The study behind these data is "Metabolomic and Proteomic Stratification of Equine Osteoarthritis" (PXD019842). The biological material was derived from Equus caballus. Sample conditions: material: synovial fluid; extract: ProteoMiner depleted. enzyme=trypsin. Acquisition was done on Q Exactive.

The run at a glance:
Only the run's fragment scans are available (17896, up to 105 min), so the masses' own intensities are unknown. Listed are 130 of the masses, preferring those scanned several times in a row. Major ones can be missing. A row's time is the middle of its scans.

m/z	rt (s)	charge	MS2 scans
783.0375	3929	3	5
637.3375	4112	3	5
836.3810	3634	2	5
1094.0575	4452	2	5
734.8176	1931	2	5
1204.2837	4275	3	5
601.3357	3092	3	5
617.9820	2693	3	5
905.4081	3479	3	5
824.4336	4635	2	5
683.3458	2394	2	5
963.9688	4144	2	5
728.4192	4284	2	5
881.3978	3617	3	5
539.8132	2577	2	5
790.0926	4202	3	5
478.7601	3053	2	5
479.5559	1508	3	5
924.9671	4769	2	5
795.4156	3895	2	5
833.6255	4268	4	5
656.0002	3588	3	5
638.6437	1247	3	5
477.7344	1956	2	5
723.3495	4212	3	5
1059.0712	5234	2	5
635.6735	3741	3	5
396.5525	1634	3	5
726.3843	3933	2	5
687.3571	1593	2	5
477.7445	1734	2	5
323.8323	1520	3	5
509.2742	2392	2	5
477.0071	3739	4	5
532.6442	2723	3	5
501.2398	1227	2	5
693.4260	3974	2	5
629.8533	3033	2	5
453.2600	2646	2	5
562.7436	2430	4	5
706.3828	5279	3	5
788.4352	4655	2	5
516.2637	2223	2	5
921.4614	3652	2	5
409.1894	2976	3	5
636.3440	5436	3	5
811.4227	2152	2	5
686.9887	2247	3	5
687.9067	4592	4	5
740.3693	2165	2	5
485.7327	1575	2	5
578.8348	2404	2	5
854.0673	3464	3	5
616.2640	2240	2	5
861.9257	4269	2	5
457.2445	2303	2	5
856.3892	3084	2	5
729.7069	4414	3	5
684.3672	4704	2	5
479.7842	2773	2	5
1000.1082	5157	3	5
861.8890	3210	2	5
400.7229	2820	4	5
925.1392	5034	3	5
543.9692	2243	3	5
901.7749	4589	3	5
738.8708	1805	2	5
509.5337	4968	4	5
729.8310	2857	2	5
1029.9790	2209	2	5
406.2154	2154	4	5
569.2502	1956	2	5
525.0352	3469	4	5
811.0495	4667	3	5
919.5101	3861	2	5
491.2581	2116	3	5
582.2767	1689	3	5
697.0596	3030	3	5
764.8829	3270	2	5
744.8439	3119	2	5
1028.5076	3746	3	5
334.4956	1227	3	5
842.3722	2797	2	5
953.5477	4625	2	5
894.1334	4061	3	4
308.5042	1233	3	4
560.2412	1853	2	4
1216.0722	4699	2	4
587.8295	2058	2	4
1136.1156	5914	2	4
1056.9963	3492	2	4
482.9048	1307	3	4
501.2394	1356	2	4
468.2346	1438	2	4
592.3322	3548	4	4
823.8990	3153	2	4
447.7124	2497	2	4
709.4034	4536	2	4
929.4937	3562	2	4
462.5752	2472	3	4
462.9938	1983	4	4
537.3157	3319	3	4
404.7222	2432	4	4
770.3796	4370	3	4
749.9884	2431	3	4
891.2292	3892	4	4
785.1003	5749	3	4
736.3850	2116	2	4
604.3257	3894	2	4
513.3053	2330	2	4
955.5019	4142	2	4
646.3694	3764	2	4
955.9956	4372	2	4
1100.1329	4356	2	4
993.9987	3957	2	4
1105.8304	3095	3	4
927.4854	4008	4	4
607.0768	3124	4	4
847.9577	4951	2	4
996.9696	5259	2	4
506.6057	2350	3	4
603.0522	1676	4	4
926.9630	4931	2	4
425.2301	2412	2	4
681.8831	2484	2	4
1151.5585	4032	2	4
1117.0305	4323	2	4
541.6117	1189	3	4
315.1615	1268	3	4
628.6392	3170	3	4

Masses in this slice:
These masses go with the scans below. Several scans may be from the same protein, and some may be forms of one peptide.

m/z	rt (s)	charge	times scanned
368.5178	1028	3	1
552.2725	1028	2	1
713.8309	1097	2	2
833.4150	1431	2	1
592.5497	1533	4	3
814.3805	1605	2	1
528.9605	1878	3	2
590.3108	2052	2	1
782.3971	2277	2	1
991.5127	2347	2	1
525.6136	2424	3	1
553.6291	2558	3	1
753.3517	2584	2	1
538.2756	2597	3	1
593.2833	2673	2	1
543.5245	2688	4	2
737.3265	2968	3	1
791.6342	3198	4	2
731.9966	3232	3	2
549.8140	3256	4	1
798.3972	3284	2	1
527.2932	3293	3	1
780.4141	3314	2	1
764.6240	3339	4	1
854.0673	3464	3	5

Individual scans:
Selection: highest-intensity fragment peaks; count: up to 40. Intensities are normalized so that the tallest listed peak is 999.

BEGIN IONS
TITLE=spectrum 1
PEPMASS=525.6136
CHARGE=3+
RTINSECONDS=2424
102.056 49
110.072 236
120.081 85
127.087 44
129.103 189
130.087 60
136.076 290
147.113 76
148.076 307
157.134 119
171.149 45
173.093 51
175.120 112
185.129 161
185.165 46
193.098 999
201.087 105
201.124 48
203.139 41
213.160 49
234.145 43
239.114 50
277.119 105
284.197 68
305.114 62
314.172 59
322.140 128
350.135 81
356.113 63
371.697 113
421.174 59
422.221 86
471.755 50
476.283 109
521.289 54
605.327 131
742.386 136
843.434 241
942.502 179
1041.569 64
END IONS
Matched peaks:
- 175.120: y1
- 284.197: b3
- 742.386: b8
- 843.434: b9
Possible peptides:
1. LLGAWGGSTSGWARR (confidence 40%)
Source protein: Tetraspanin-15 (TSPAN15, A0A3Q2HA36), if the peptide is right

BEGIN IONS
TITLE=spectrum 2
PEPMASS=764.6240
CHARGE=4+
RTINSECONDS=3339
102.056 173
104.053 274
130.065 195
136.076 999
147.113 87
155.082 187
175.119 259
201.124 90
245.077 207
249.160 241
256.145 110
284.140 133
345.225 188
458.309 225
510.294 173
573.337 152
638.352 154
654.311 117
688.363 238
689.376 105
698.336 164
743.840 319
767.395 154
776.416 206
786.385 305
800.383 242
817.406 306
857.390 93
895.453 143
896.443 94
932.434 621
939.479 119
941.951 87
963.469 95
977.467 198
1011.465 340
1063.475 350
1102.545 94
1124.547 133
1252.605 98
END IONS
Matched peaks:
- 147.113: y1
- 776.416: y7
- 939.479: y8
- 1102.545: y9
- 743.840: b14^2
- 800.383: b15^2
- 941.951: b17^2
- 977.467: b18^2
- 102.056: imm(E)
- 136.076: imm(Y)
Possible peptides:
1. IPERSGAGREDSAC(cam)IPWAYYSTVDQVK (confidence 90%)
Source protein: Ceruloplasmin (CP, F6PQ46)

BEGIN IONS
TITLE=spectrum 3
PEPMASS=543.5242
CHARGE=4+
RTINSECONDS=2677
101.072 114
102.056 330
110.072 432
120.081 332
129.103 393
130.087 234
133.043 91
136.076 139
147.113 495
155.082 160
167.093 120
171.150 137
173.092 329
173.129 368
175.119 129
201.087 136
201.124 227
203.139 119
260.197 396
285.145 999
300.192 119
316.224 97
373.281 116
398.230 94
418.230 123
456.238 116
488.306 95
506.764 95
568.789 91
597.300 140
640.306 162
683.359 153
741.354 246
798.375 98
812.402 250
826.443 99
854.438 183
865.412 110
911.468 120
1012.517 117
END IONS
Matched peaks:
- 147.113: y1
- 418.230: y4
- 798.375: y7
- 911.468: y8
- 456.238: y8^2
- 568.789: y10^2
- 597.300: y11^2
- 201.087: b2
- 865.412: b8
- 129.103: y1-18
- 130.087: y1-17
- 173.092: a2
- 101.072: imm(Q)
- 102.056: imm(E)
- 110.072: imm(H)
Possible peptides:
1. AEEEHLGVLGPQLH(cam)ADVGDK (confidence 30%)
Source protein: Ceruloplasmin (CP, F6PQ46), if the peptide is right

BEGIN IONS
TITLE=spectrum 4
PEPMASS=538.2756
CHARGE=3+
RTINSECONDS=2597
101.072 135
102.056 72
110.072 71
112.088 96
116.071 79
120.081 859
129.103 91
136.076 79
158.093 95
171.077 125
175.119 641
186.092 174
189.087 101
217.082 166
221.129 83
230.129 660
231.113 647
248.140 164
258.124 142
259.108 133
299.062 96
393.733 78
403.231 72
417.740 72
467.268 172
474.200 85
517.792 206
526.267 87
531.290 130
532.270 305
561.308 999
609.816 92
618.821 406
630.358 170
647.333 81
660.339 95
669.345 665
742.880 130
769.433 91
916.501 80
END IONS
Matched peaks:
- 175.119: y1
- 403.231: y3
- 531.290: y4
- 630.358: y5
- 393.733: y6^2
- 467.268: y7^2
- 517.792: y8^2
- 561.308: y9^2
- 618.821: y10^2
- 669.345: y11^2
- 742.880: y12^2
- 158.093: y1-17
- 769.433: y6-17
- 916.501: y7-17
- 609.816: y10-18^2
- 660.339: y11-18^2
- 258.124: b2-18
- 259.108: b2-17
- 474.200: b4-18
- 101.072: a1
- 248.140: a2
- 532.270: p-18^3
- 171.077: internal ST-18
- 189.087: internal ST
- 217.082: internal TD
- 102.056: imm(E)
- 112.088: imm(R-17)
- 120.081: imm(F)
Possible peptides:
1. QFTDSTFRVQVER (confidence 99%)
Source protein: Ceruloplasmin (CP, F6PQ46)

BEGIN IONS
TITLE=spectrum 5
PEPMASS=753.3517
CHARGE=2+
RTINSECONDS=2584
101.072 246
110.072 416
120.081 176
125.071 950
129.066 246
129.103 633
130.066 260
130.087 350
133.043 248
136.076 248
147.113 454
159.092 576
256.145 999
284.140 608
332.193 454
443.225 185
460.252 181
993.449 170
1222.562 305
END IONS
Matched peaks:
- 147.113: y1
- 332.193: y3
- 460.252: y4
- 993.449: y8
- 1222.562: y10
- 284.140: b2
- 129.103: y1-18
- 130.087: y1-17
- 443.225: y4-17
- 256.145: a2
- 101.072: imm(Q)
- 133.043: imm(C(cam))
- 159.092: imm(W)
Possible peptides:
1. PWTQC(cam)EMLQGQK (confidence 90%)
Source protein: Complement factor properdin (CFP, F6SP74)

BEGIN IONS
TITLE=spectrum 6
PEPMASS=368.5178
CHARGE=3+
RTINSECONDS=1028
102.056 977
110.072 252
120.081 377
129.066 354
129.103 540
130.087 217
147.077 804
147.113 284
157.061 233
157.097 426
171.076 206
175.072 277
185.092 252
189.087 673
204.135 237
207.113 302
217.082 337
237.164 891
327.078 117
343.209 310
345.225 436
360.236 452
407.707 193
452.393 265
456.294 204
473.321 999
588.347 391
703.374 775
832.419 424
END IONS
Matched peaks:
- 147.113: y1
- 204.135: y2
- 360.236: y3
- 473.321: y4
- 237.164: y4^2
- 588.347: y5
- 703.374: y6
- 832.419: y7
- 185.092: b2
- 129.103: y1-18
- 130.087: y1-17
- 343.209: y3-17
- 456.294: y4-17
- 407.707: y7-18^2
- 157.097: a2
- 147.077: internal SS-28
- 157.061: internal SS-18
- 175.072: internal SS
- 189.087: internal SE-28
- 217.082: internal SE
- 102.056: imm(E)
Possible peptides:
1. PSSEDDIRGK (confidence 99%)
Source protein: Ceruloplasmin (CP, F6PQ46)

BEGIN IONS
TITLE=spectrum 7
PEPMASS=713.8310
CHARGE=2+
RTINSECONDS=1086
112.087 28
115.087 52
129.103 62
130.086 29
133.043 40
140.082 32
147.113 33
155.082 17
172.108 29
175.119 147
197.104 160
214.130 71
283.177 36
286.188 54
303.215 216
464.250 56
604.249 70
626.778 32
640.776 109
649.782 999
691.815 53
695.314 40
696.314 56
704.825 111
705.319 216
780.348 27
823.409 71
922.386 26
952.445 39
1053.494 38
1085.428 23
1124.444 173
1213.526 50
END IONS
Matched peaks:
- 147.113: y1
- 303.215: y2
- 823.409: y7
- 952.445: y8
- 1053.494: y9
- 1213.526: y10
- 214.130: b2
- 604.249: b5
- 922.386: b8
- 1124.444: b10
- 640.776: b11^2
- 129.103: y1-18
- 130.086: y1-17
- 286.188: y2-17
- 197.104: b2-17
- 704.825: p-18^2
- 705.319: p-17^2
- 112.087: imm(R-17)
- 133.043: imm(C(cam))
Possible peptides:
1. GRC(cam)TEGFNSDRK (confidence 99%)
Source protein: Vitronectin (VTN, F6V881)

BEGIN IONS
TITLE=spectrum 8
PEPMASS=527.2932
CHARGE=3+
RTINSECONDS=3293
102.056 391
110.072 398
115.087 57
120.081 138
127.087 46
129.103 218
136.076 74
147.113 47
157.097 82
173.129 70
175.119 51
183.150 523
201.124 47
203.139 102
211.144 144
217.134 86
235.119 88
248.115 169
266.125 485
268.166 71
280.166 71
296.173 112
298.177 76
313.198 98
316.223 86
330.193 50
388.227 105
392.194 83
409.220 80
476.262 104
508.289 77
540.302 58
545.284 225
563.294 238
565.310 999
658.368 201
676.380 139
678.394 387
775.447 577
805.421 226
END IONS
Matched peaks:
- 409.220: y3
- 508.289: y4
- 565.310: y5
- 678.394: y6
- 775.447: y7
- 388.227: y7^2
- 266.125: b3
- 476.262: b5
- 563.294: b6
- 676.380: b7
- 805.421: b8
- 392.194: y3-17
- 248.115: b3-18
- 545.284: b6-18
- 658.368: b7-18
- 129.103: internal GV-28
- 157.097: internal GV
- 173.129: internal LS-28
- 183.150: internal PL-28
- 201.124: internal LS
- 211.144: internal PL
- 235.119: internal HP
- 268.166: internal PIG
- 280.166: internal PLS-18
- 298.177: internal PLS
- 313.198: internal GVR
- 540.302: internal PLSIE
- 102.056: imm(E)
- 110.072: imm(H)
- 120.081: imm(F)
Possible peptides:
1. GAHPLSIEPIGVRFS (confidence 99%)
Source protein: Ceruloplasmin (CP, F6PQ46)

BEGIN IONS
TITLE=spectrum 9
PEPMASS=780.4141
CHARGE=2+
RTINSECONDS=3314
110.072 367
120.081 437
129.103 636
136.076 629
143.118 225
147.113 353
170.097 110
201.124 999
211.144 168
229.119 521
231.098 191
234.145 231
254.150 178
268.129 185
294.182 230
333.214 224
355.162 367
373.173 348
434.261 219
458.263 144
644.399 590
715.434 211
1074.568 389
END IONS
Matched peaks:
- 147.113: y1
- 234.145: y2
- 333.214: y3
- 434.261: y4
- 644.399: y6
- 715.434: y7
- 1074.568: y10
- 229.119: b2
- 373.173: b4
- 129.103: y1-18
- 355.162: b4-18
- 201.124: a2
- 211.144: internal PL
- 231.098: internal TE
Possible peptides:
1. DLSGITEEAPLTVSK (confidence 99%)
Source protein: a variant or close relative of Serpin family A member 1 (SERPINA1, A0A5F5PRE7)

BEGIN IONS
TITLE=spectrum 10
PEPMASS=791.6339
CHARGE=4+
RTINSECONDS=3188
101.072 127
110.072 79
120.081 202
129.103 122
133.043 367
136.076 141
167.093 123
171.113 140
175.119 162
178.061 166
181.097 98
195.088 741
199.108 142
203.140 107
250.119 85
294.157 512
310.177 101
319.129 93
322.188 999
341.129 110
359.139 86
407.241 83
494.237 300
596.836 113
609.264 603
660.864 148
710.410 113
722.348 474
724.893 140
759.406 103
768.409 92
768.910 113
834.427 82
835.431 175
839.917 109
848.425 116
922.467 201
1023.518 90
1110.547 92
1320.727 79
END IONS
Matched peaks:
- 175.119: y1
- 322.188: y2
- 494.237: y4
- 609.264: y5
- 722.348: y6
- 835.431: y7
- 922.467: y8
- 1023.518: y9
- 1110.547: y10
- 195.088: b2
- 294.157: b3
- 407.241: b4
- 710.410: b6
- 596.836: b11^2
- 1320.727: b12
- 660.864: b12^2
- 724.893: b13^2
- 768.409: b14^2
- 848.425: b15^2
- 759.406: b14-18^2
- 839.917: b15-17^2
- 167.093: a2
- 171.113: internal PT-28
- 181.097: internal PT-18
- 199.108: internal PT
- 341.129: internal C(cam)PT-18
- 359.139: internal C(cam)PT
- 101.072: imm(Q)
- 110.072: imm(H)
- 120.081: imm(F)
- 133.043: imm(C(cam))
- 768.910: b14^2+i
Possible peptides:
1. GHVLFRPTVGQQQSC(cam)PTC(cam)STSLLN(deam)GDFR (confidence 99%)
Source protein: Inter-alpha-trypsin inhibitor heavy chain H1 (ITIH1, A0A9L0S1S1)

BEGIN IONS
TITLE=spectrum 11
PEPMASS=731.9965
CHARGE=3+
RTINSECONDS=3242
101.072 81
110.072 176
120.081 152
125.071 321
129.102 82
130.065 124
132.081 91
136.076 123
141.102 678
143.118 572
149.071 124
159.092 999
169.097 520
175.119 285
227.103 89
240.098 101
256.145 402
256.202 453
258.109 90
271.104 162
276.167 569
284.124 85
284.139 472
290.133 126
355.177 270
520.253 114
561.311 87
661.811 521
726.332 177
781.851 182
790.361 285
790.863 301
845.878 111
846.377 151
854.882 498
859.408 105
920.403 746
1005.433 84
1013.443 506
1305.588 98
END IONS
Matched peaks:
- 175.119: y1
- 276.167: y2
- 561.311: y4
- 520.253: y7^2
- 661.811: y10^2
- 726.332: y11^2
- 790.361: y12^2
- 854.882: y13^2
- 920.403: y14^2
- 1013.443: y15^2
- 169.097: b2
- 355.177: b3
- 859.408: y6-17
- 1305.588: y10-17
- 781.851: y12-17^2
- 845.878: y13-18^2
- 846.377: y13-17^2
- 141.102: a2
- 227.103: internal PE
- 240.098: internal EQ-18
- 256.145: internal PW-28
- 258.109: internal EQ
- 284.124: internal EGP
- 284.139: internal PW
- 101.072: imm(Q)
- 136.076: imm(Y)
- 159.092: imm(W)
- 790.863: y12^2+i
Possible peptides:
1. APWMEQEGPEYWERETR (confidence 99%)
Source protein: Ig-like domain-containing protein (A0A3Q2HJE2)

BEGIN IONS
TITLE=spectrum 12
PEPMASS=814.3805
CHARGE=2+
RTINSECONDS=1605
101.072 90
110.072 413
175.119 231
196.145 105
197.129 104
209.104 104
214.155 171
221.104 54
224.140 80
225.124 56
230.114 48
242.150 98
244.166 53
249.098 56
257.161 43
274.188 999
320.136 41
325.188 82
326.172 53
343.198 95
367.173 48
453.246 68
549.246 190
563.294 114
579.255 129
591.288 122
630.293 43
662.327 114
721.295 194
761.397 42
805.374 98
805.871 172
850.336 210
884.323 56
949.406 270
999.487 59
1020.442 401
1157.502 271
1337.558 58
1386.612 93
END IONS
Matched peaks:
- 175.119: y1
- 274.188: y2
- 549.246: y4
- 721.295: y6
- 850.336: y7
- 949.406: y8
- 1020.442: y9
- 1157.502: y10
- 579.255: y10^2
- 1386.612: y12
- 242.150: b2
- 343.198: b3
- 257.161: y2-17
- 224.140: b2-18
- 225.124: b2-17
- 325.188: b3-18
- 326.172: b3-17
- 453.246: b4-18
- 591.288: b5-17
- 662.327: b6-17
- 761.397: b7-17
- 101.072: a1
- 214.155: a2
- 805.374: p-18^2
- 805.871: p-17^2
- 209.104: internal HA
- 230.114: internal TQ
- 367.173: internal TQH
- 110.072: imm(H)
Possible peptides:
1. QLTQHAVEGDC(cam)DVR (confidence 99%)
Source protein: Alpha-2-HS-glycoprotein (AHSG, A0A5F5Q0V8)

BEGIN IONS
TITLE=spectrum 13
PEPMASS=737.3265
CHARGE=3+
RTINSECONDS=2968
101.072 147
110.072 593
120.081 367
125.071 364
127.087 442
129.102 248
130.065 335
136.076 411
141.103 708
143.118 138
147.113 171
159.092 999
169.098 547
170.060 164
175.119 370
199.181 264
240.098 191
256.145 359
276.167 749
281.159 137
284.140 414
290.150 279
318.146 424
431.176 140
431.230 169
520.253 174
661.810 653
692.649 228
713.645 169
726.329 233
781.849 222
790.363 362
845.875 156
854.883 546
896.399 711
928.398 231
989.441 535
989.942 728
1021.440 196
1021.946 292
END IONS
Relative to scan 11, this peptide measures about 15.99 Da heavier. Recurring here: that scan's b2, y1, y2, y7^2, y10^2, y11^2, y12^2 and y13^2. Moved by the same mass, divided by the ion's charge: scan 11's y14^2 to 928.398, y15^2 to 1021.440.
Matched peaks:
- 175.119: y1
- 276.167: y2
- 281.159: y4^2
- 520.253: y7^2
- 661.810: y10^2
- 726.329: y11^2
- 790.363: y12^2
- 854.883: y13^2
- 928.398: y14^2
- 1021.440: y15^2
- 713.645: y16^3
- 169.098: b2
- 781.849: y12-17^2
- 845.875: y13-18^2
- 896.399: y14-64^2
- 989.441: y15-64^2
- 141.103: a2
- 256.145: internal PW-28
- 284.140: internal PW
- 431.176: internal PWM(ox)
- 101.072: imm(Q)
- 136.076: imm(Y)
- 159.092: imm(W)
- 989.942: y15-64^2+i
- 1021.946: y15^2+i
Possible peptides:
1. APWM(ox)EQEGPEYWERETR (confidence 99%)
Source protein: Ig-like domain-containing protein (A0A3Q2HJE2)

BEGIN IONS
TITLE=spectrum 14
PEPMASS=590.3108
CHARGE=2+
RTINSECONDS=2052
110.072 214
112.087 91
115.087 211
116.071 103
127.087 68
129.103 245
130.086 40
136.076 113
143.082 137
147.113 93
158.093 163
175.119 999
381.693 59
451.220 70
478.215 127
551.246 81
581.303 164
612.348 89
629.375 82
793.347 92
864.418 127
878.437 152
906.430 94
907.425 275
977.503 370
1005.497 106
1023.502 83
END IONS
Matched peaks:
- 175.119: y1
- 629.375: y6
- 143.082: b2
- 551.246: b6
- 793.347: b9
- 906.430: b10
- 1005.497: b11
- 158.093: y1-17
- 612.348: y6-17
- 907.425: y9-17
- 115.087: a2
- 878.437: a10
- 977.503: a11
- 581.303: p-18^2
- 112.087: imm(R-17)
Possible peptides:
1. AAISGENAGLVR with a sodium ion in place of a proton (+21.982 Da); the site is not settled (confidence 40%)
Source protein: Inter-alpha-trypsin inhibitor heavy chain H1 (ITIH1, A0A9L0S1S1), if the peptide is right

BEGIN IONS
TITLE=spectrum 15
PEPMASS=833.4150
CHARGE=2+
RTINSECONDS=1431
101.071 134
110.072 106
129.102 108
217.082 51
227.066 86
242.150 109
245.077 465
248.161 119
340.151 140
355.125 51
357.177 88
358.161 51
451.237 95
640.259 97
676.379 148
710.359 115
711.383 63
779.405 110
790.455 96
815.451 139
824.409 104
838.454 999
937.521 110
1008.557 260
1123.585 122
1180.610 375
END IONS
Matched peaks:
- 248.161: y2
- 838.454: y7
- 937.521: y8
- 1008.557: y9
- 1123.585: y10
- 1180.610: y11
- 711.383: y13^2
- 245.077: b2
- 358.161: b3
- 129.102: y1-18
- 227.066: b2-18
- 340.151: b3-18
- 640.259: b6-18
- 217.082: a2
- 824.409: p-18^2
- 242.150: internal LQ
- 357.177: internal DLQ
- 101.071: imm(Q)
- 110.072: imm(H)
Possible peptides:
1. EDLQGDAVPERHATK (confidence 99%)
Source protein: Serpin family A member 1 (SERPINA1, A0A5F5PRE7)

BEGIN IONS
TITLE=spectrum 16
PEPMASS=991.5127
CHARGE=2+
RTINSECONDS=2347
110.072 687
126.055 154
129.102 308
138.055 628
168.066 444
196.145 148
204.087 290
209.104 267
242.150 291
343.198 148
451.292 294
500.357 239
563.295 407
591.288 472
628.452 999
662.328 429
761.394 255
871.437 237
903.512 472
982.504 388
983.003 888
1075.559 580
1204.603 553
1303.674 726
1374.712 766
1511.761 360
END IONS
Compared with scan 12, the neutral mass is about 354.26 Da heavier. Recurring here: scan 12's b2 and b3. Shifted by that mass: scan 12's y2 to 628.452 (y5 here), y4 to 903.512 (y7 here), y6 to 1075.559 (y9 here), y7 to 1204.603 (y10 here), y8 to 1303.674 (y11 here).
Matched peaks:
- 628.452: y5
- 903.512: y7
- 1075.559: y9
- 1204.603: y10
- 1303.674: y11
- 1374.712: y12
- 1511.761: y13
- 242.150: b2
- 343.198: b3
- 129.102: y1-18
- 591.288: b5-17
- 662.328: b6-17
- 761.394: b7-17
- 982.504: p-18^2
- 983.003: p-17^2
- 209.104: internal HA
- 110.072: imm(H)
Possible peptides:
1. QLTQHAVEGDC(cam)DVRLLK (confidence 99%)
Source protein: Alpha-2-HS-glycoprotein (AHSG, A0A5F5Q0V8)

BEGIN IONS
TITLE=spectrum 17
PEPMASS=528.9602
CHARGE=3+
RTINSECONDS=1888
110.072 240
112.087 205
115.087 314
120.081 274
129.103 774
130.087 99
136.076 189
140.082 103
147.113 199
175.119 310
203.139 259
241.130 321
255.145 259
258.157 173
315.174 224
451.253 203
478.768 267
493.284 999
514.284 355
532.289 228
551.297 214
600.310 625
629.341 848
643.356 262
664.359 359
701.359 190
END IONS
Matched peaks:
- 175.119: y1
- 532.289: y4
- 629.341: y5
- 315.174: y5^2
- 493.284: y8^2
- 664.359: y11^2
- 258.157: b2
- 600.310: b5
- 701.359: b6
- 478.768: b8^2
- 255.145: y2-17
- 241.130: b2-17
- 112.087: imm(R-17)
- 136.076: imm(Y)
Possible peptides:
1. TRQVDTVRPPYPR (confidence 99%)
Source protein: Vitronectin (VTN, F6V881)

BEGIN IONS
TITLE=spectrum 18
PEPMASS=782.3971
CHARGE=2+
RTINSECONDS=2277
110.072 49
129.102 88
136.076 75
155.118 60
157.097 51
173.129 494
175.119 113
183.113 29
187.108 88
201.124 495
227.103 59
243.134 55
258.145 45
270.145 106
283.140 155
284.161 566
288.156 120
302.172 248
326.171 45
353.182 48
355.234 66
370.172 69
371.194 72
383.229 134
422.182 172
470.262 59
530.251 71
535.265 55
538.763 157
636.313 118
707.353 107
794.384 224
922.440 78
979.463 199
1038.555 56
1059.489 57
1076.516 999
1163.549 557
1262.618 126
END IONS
Matched peaks:
- 175.119: y1
- 422.182: y3
- 535.265: y4
- 636.313: y5
- 707.353: y6
- 794.384: y7
- 922.440: y8
- 979.463: y9
- 1076.516: y10
- 538.763: y10^2
- 1163.549: y11
- 1262.618: y12
- 201.124: b2
- 302.172: b3
- 1059.489: y10-17
- 530.251: y10-17^2
- 183.113: b2-18
- 284.161: b3-18
- 383.229: b4-18
- 470.262: b5-18
- 173.129: a2
- 187.108: internal VS
- 270.145: internal TVS-18
- 283.140: internal PGQ
- 288.156: internal TVS
- 370.172: internal SPGQ
Possible peptides:
1. SLTVSPGQSATISC(cam)R (confidence 99%)
Source protein: Ig-like domain-containing protein (F6TED1)

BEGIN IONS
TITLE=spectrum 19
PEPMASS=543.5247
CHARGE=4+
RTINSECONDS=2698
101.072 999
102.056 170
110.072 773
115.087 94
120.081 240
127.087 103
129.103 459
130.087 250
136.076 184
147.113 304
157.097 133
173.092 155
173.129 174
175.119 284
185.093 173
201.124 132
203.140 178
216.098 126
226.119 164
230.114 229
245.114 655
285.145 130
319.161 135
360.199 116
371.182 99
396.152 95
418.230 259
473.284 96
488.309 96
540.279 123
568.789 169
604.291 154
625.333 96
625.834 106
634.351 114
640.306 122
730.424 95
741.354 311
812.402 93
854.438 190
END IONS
Matched peaks:
- 147.113: y1
- 319.161: y3
- 418.230: y4
- 604.291: y6
- 741.354: y7
- 371.182: y7^2
- 854.438: y8
- 540.279: y10^2
- 568.789: y11^2
- 625.333: y12^2
- 129.103: y1-18
- 130.087: y1-17
- 245.114: y2-17
- 101.072: a1
- 230.114: a2
- 157.097: internal GV
- 226.119: internal PQ
- 396.152: internal EEH
- 102.056: imm(E)
- 110.072: imm(H)
- 625.834: y12^2+i
Possible peptides:
1. (cam)-AEEEHLGVLGPQLHADVGDK (confidence 30%)
2. AEEEH(cam)LGVLGPQLHADVGDK (confidence 5%)
The site of the modification is ambiguous.
Source protein: Ceruloplasmin (CP, F6PQ46), if the peptide is right

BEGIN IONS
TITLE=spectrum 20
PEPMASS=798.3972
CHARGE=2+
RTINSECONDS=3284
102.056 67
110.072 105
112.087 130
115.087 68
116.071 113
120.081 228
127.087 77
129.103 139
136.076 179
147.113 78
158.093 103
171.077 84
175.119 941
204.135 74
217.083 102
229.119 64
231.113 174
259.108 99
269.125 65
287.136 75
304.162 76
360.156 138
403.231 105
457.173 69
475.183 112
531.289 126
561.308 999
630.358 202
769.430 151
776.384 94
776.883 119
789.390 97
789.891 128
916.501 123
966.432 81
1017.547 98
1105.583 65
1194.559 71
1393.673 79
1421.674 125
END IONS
Relative to scan 4, this peptide measures about 17.03 Da lighter. Recurring here: scan 4's y1, y3, y4, y5 and y9^2.
Matched peaks:
- 175.119: y1
- 304.162: y2
- 403.231: y3
- 531.289: y4
- 630.358: y5
- 561.308: y9^2
- 259.108: b2
- 360.156: b3
- 475.183: b4
- 966.432: b8
- 1421.674: b12
- 158.093: y1-17
- 287.136: y2-17
- 769.430: y6-17
- 916.501: y7-17
- 1017.547: y8-17
- 457.173: b4-18
- 231.113: a2
- 1393.673: a12
- 789.390: p-18^2
- 217.083: internal TD
- 229.119: internal VE
- 102.056: imm(E)
- 112.087: imm(R-17)
- 120.081: imm(F)
- 789.891: p-18^2+i
Possible peptides:
1. (pyro)-QFTDSTFRVQVER (confidence 99%)
Source protein: Ceruloplasmin (CP, F6PQ46)

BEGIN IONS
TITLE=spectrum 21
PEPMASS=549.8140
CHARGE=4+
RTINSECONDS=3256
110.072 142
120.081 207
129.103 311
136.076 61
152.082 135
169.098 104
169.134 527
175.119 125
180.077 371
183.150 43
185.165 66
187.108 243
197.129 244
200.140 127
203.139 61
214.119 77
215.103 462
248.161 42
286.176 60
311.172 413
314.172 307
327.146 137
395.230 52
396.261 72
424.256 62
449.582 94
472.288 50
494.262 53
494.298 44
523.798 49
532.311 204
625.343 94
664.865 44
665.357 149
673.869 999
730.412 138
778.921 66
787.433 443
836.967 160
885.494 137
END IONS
Matched peaks:
- 175.119: y1
- 472.288: y4
- 532.311: y9^2
- 625.343: y11^2
- 673.869: y12^2
- 449.582: y12^3
- 730.412: y13^2
- 787.433: y14^2
- 836.967: y15^2
- 885.494: y16^2
- 215.103: b2
- 314.172: b3
- 523.798: y9-17^2
- 664.865: y12-18^2
- 665.357: y12-17^2
- 778.921: y14-17^2
- 187.108: a2
- 286.176: a3
- 169.134: internal PV-28
- 197.129: internal PV
- 214.119: internal VN
- 311.172: internal PVN
- 424.256: internal LPVN
- 110.072: imm(H)
Possible peptides:
1. VDVLPVNLPGEHGQRLPISR (confidence 99%)
Source protein: Fibronectin (FN1, Q28377)

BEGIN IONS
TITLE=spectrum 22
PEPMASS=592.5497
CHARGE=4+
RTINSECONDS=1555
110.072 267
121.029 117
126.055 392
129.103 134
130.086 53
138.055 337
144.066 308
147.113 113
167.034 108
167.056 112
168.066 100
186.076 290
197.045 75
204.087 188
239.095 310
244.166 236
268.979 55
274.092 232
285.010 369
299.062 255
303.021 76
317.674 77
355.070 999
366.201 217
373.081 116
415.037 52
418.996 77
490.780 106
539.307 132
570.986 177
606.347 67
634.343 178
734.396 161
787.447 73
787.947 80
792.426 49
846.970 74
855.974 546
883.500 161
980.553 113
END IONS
Matched peaks:
- 147.113: y1
- 244.166: y2
- 883.500: y8
- 980.553: y9
- 490.780: y9^2
- 539.307: y10^2
- 787.447: y15^2
- 634.343: b6
- 317.674: b6^2
- 366.201: b7^2
- 734.396: b14^2
- 129.103: y1-18
- 130.086: y1-17
- 606.347: a6
- 138.055: oxonium HexNAc fragment
- 144.066: oxonium HexNAc fragment
- 168.066: oxonium HexNAc-2H2O
- 186.076: oxonium HexNAc-H2O
- 204.087: oxonium HexNAc
- 274.092: oxonium NeuAc-H2O
- 570.986: Y0^3
- 855.974: Y0^2
- 110.072: imm(H)
- 787.947: y15^2+i
Possible peptides:
1. HPRGSVPPPSARVEPK plus O-linked sugar of composition HexNAc1Hex1NeuAc1 (+656.228 Da), site not determined (confidence 90%)
Source protein: Ceruloplasmin (CP, F6PQ46)

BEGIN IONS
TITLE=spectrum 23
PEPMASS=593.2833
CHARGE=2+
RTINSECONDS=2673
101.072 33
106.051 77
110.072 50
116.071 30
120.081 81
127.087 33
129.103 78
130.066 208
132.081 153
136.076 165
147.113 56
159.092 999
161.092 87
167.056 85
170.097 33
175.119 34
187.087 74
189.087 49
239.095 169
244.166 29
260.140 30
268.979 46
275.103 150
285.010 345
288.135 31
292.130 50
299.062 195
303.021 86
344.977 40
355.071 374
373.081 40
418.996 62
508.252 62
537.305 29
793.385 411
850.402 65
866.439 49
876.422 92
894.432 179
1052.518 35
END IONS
Matched peaks:
- 106.051: y1
- 292.130: y2
- 189.087: b2
- 508.252: b4
- 793.385: b7
- 894.432: b8
- 876.422: b8-18
- 161.092: a2
- 866.439: a8
- 260.140: internal TW-28
- 288.135: internal TW
- 136.076: imm(Y)
- 159.092: imm(W)
Possible peptides:
1. TSYRIGDTWS (confidence 99%)
Source protein: Fibronectin (FN1, Q28377)

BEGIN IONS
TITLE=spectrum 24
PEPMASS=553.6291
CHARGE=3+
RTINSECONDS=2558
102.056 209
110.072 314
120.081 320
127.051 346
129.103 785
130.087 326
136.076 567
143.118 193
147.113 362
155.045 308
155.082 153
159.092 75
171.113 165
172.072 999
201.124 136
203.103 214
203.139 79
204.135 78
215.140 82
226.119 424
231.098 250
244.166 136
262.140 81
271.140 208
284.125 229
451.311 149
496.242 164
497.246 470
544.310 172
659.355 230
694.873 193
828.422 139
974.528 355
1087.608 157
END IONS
Matched peaks:
- 147.113: y1
- 262.140: y2
- 974.528: y8
- 1087.608: y9
- 544.310: y9^2
- 659.355: y11^2
- 694.873: y12^2
- 172.072: b2
- 271.140: b3
- 129.103: y1-18
- 130.087: y1-17
- 155.045: b2-17
- 102.056: imm(E)
Possible peptides:
1. GNVATEISIERNLDK (confidence 99%)
Source protein: Apolipoprotein B (APOB, A0A3Q2HRX3)

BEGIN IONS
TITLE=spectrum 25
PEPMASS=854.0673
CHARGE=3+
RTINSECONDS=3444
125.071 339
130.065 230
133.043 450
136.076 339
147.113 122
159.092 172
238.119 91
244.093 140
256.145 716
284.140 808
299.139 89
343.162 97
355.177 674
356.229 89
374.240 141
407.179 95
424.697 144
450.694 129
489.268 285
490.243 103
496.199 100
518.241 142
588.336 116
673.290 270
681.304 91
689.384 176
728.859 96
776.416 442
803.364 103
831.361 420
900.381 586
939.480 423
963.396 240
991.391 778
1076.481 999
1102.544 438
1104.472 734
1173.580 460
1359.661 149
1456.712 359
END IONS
Compared with scan 2, this peptide measures about 495.29 Da lighter. Shared peaks include that scan's y1, y7, y8 and y9. Shifted by that mass, divided by the ion's charge: scan 2's b14^2 to 496.199 (b10^2 here).
Matched peaks:
- 147.113: y1
- 374.240: y3
- 489.268: y4
- 588.336: y5
- 689.384: y6
- 776.416: y7
- 939.480: y8
- 1102.544: y9
- 1173.580: y10
- 1359.661: y11
- 1456.712: y12
- 728.859: y12^2
- 673.290: b7
- 831.361: b9
- 991.391: b10
- 496.199: b10^2
- 1104.472: b11
- 356.229: y3-18
- 407.179: b9-18^2
- 803.364: a9
- 963.396: a10
- 1076.481: a11
- 244.093: internal DQ
- 256.145: internal PW-28
- 284.140: internal PW
- 343.162: internal VDQ
- 355.177: internal PWA
- 518.241: internal PWAY
- 681.304: internal PWAYY
- 133.043: imm(C(cam))
- 136.076: imm(Y)
- 159.092: imm(W)
Possible peptides:
1. SGAGREDSAC(cam)IPWAYYSTVDQVK (confidence 99%)
Source protein: Ceruloplasmin (CP, F6PQ46)

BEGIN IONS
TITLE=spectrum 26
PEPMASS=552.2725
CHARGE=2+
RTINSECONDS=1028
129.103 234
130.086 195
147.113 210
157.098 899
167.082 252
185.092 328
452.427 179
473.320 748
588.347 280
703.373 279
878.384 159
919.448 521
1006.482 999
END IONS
The same neutral mass as scan 6, in a different charge state and at about the same time. Recurring here: scan 6's b2, y1, y4, y5 and y6.
Matched peaks:
- 147.113: y1
- 473.320: y4
- 588.347: y5
- 703.373: y6
- 919.448: y8
- 1006.482: y9
- 185.092: b2
- 129.103: y1-18
- 130.086: y1-17
- 167.082: b2-18
- 157.098: a2
Possible peptides:
1. PSSEDDIRGK (confidence 99%)
Source protein: Ceruloplasmin (CP, F6PQ46)

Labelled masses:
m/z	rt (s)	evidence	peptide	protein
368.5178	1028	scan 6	PSSEDDIRGK	Ceruloplasmin (F6PQ46)
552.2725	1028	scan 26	PSSEDDIRGK	Ceruloplasmin (F6PQ46)
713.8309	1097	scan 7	GRC(cam)TEGFNSDRK	VTN
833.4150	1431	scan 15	EDLQGDAVPERHATK	SERPINA1
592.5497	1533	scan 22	HPRGSVPPPSARVEPK and O-linked sugar of composition HexNAc1Hex1NeuAc1 (+656.228 Da), position not fixed by the fragments	Ceruloplasmin (F6PQ46)
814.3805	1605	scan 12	QLTQHAVEGDC(cam)DVR	AHSG
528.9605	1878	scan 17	TRQVDTVRPPYPR	VTN
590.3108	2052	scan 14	AAISGENAGLVR, carrying a sodium ion in place of a proton (+21.982 Da) at an undetermined site (only a guess)	ITIH1, if the peptide is right
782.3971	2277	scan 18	SLTVSPGQSATISC(cam)R	Ig-like domain-containing protein (F6TED1)
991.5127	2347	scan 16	QLTQHAVEGDC(cam)DVRLLK	AHSG
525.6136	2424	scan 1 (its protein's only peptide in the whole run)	LLGAWGGSTSGWARR (only a guess)	TSPAN15, if the peptide is right (rests on one peptide)
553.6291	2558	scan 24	GNVATEISIERNLDK	APOB
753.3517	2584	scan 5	PWTQC(cam)EMLQGQK	CFP
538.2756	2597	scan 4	QFTDSTFRVQVER	Ceruloplasmin (F6PQ46)
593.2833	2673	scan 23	TSYRIGDTWS	FN1
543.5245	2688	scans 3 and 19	(cam)-AEEEHLGVLGPQLHADVGDK (only a guess)	Ceruloplasmin (F6PQ46), if the peptide is right
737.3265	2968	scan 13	APWM(ox)EQEGPEYWERETR	Ig-like domain-containing protein (A0A3Q2HJE2)
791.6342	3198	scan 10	GHVLFRPTVGQQQSC(cam)PTC(cam)STSLLN(deam)GDFR	ITIH1
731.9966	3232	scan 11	APWMEQEGPEYWERETR	Ig-like domain-containing protein (A0A3Q2HJE2)
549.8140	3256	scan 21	VDVLPVNLPGEHGQRLPISR	FN1
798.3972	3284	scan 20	(pyro)-QFTDSTFRVQVER	Ceruloplasmin (F6PQ46)
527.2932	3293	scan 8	GAHPLSIEPIGVRFS	Ceruloplasmin (F6PQ46)
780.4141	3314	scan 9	DLSGITEEAPLTVSK	a variant or close relative of SERPINA1
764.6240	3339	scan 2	IPERSGAGREDSAC(cam)IPWAYYSTVDQVK	Ceruloplasmin (F6PQ46)
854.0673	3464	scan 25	SGAGREDSAC(cam)IPWAYYSTVDQVK	Ceruloplasmin (F6PQ46)

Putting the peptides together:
- Scans 2, 4, 6, 8, 20, 22, 25 and 26: 6 peptides of Ceruloplasmin (CP, F6PQ46). These scans cover residues 359-368, 468-482, 496-511, 786-798 and 859-885 of its 1066 residues. Scans 3 and 19 may belong here too.
- Scans 7 and 17: 2 peptides of Vitronectin (VTN, F6V881). These scans cover residues 26-37 and 458-470 of its 485 residues.
- Scans 9 and 15: 2 peptides of Serpin family A member 1 (SERPINA1, A0A5F5PRE7) or of its close relatives.
- Scans 12 and 16: 2 peptides of Alpha-2-HS-glycoprotein (AHSG, A0A5F5Q0V8). These scans cover residues 103-119 of its 363 residues.
- Scans 21 and 23: 2 peptides of Fibronectin (FN1, Q28377). These scans cover residues 238-247 and 939-958 of its 2477 residues.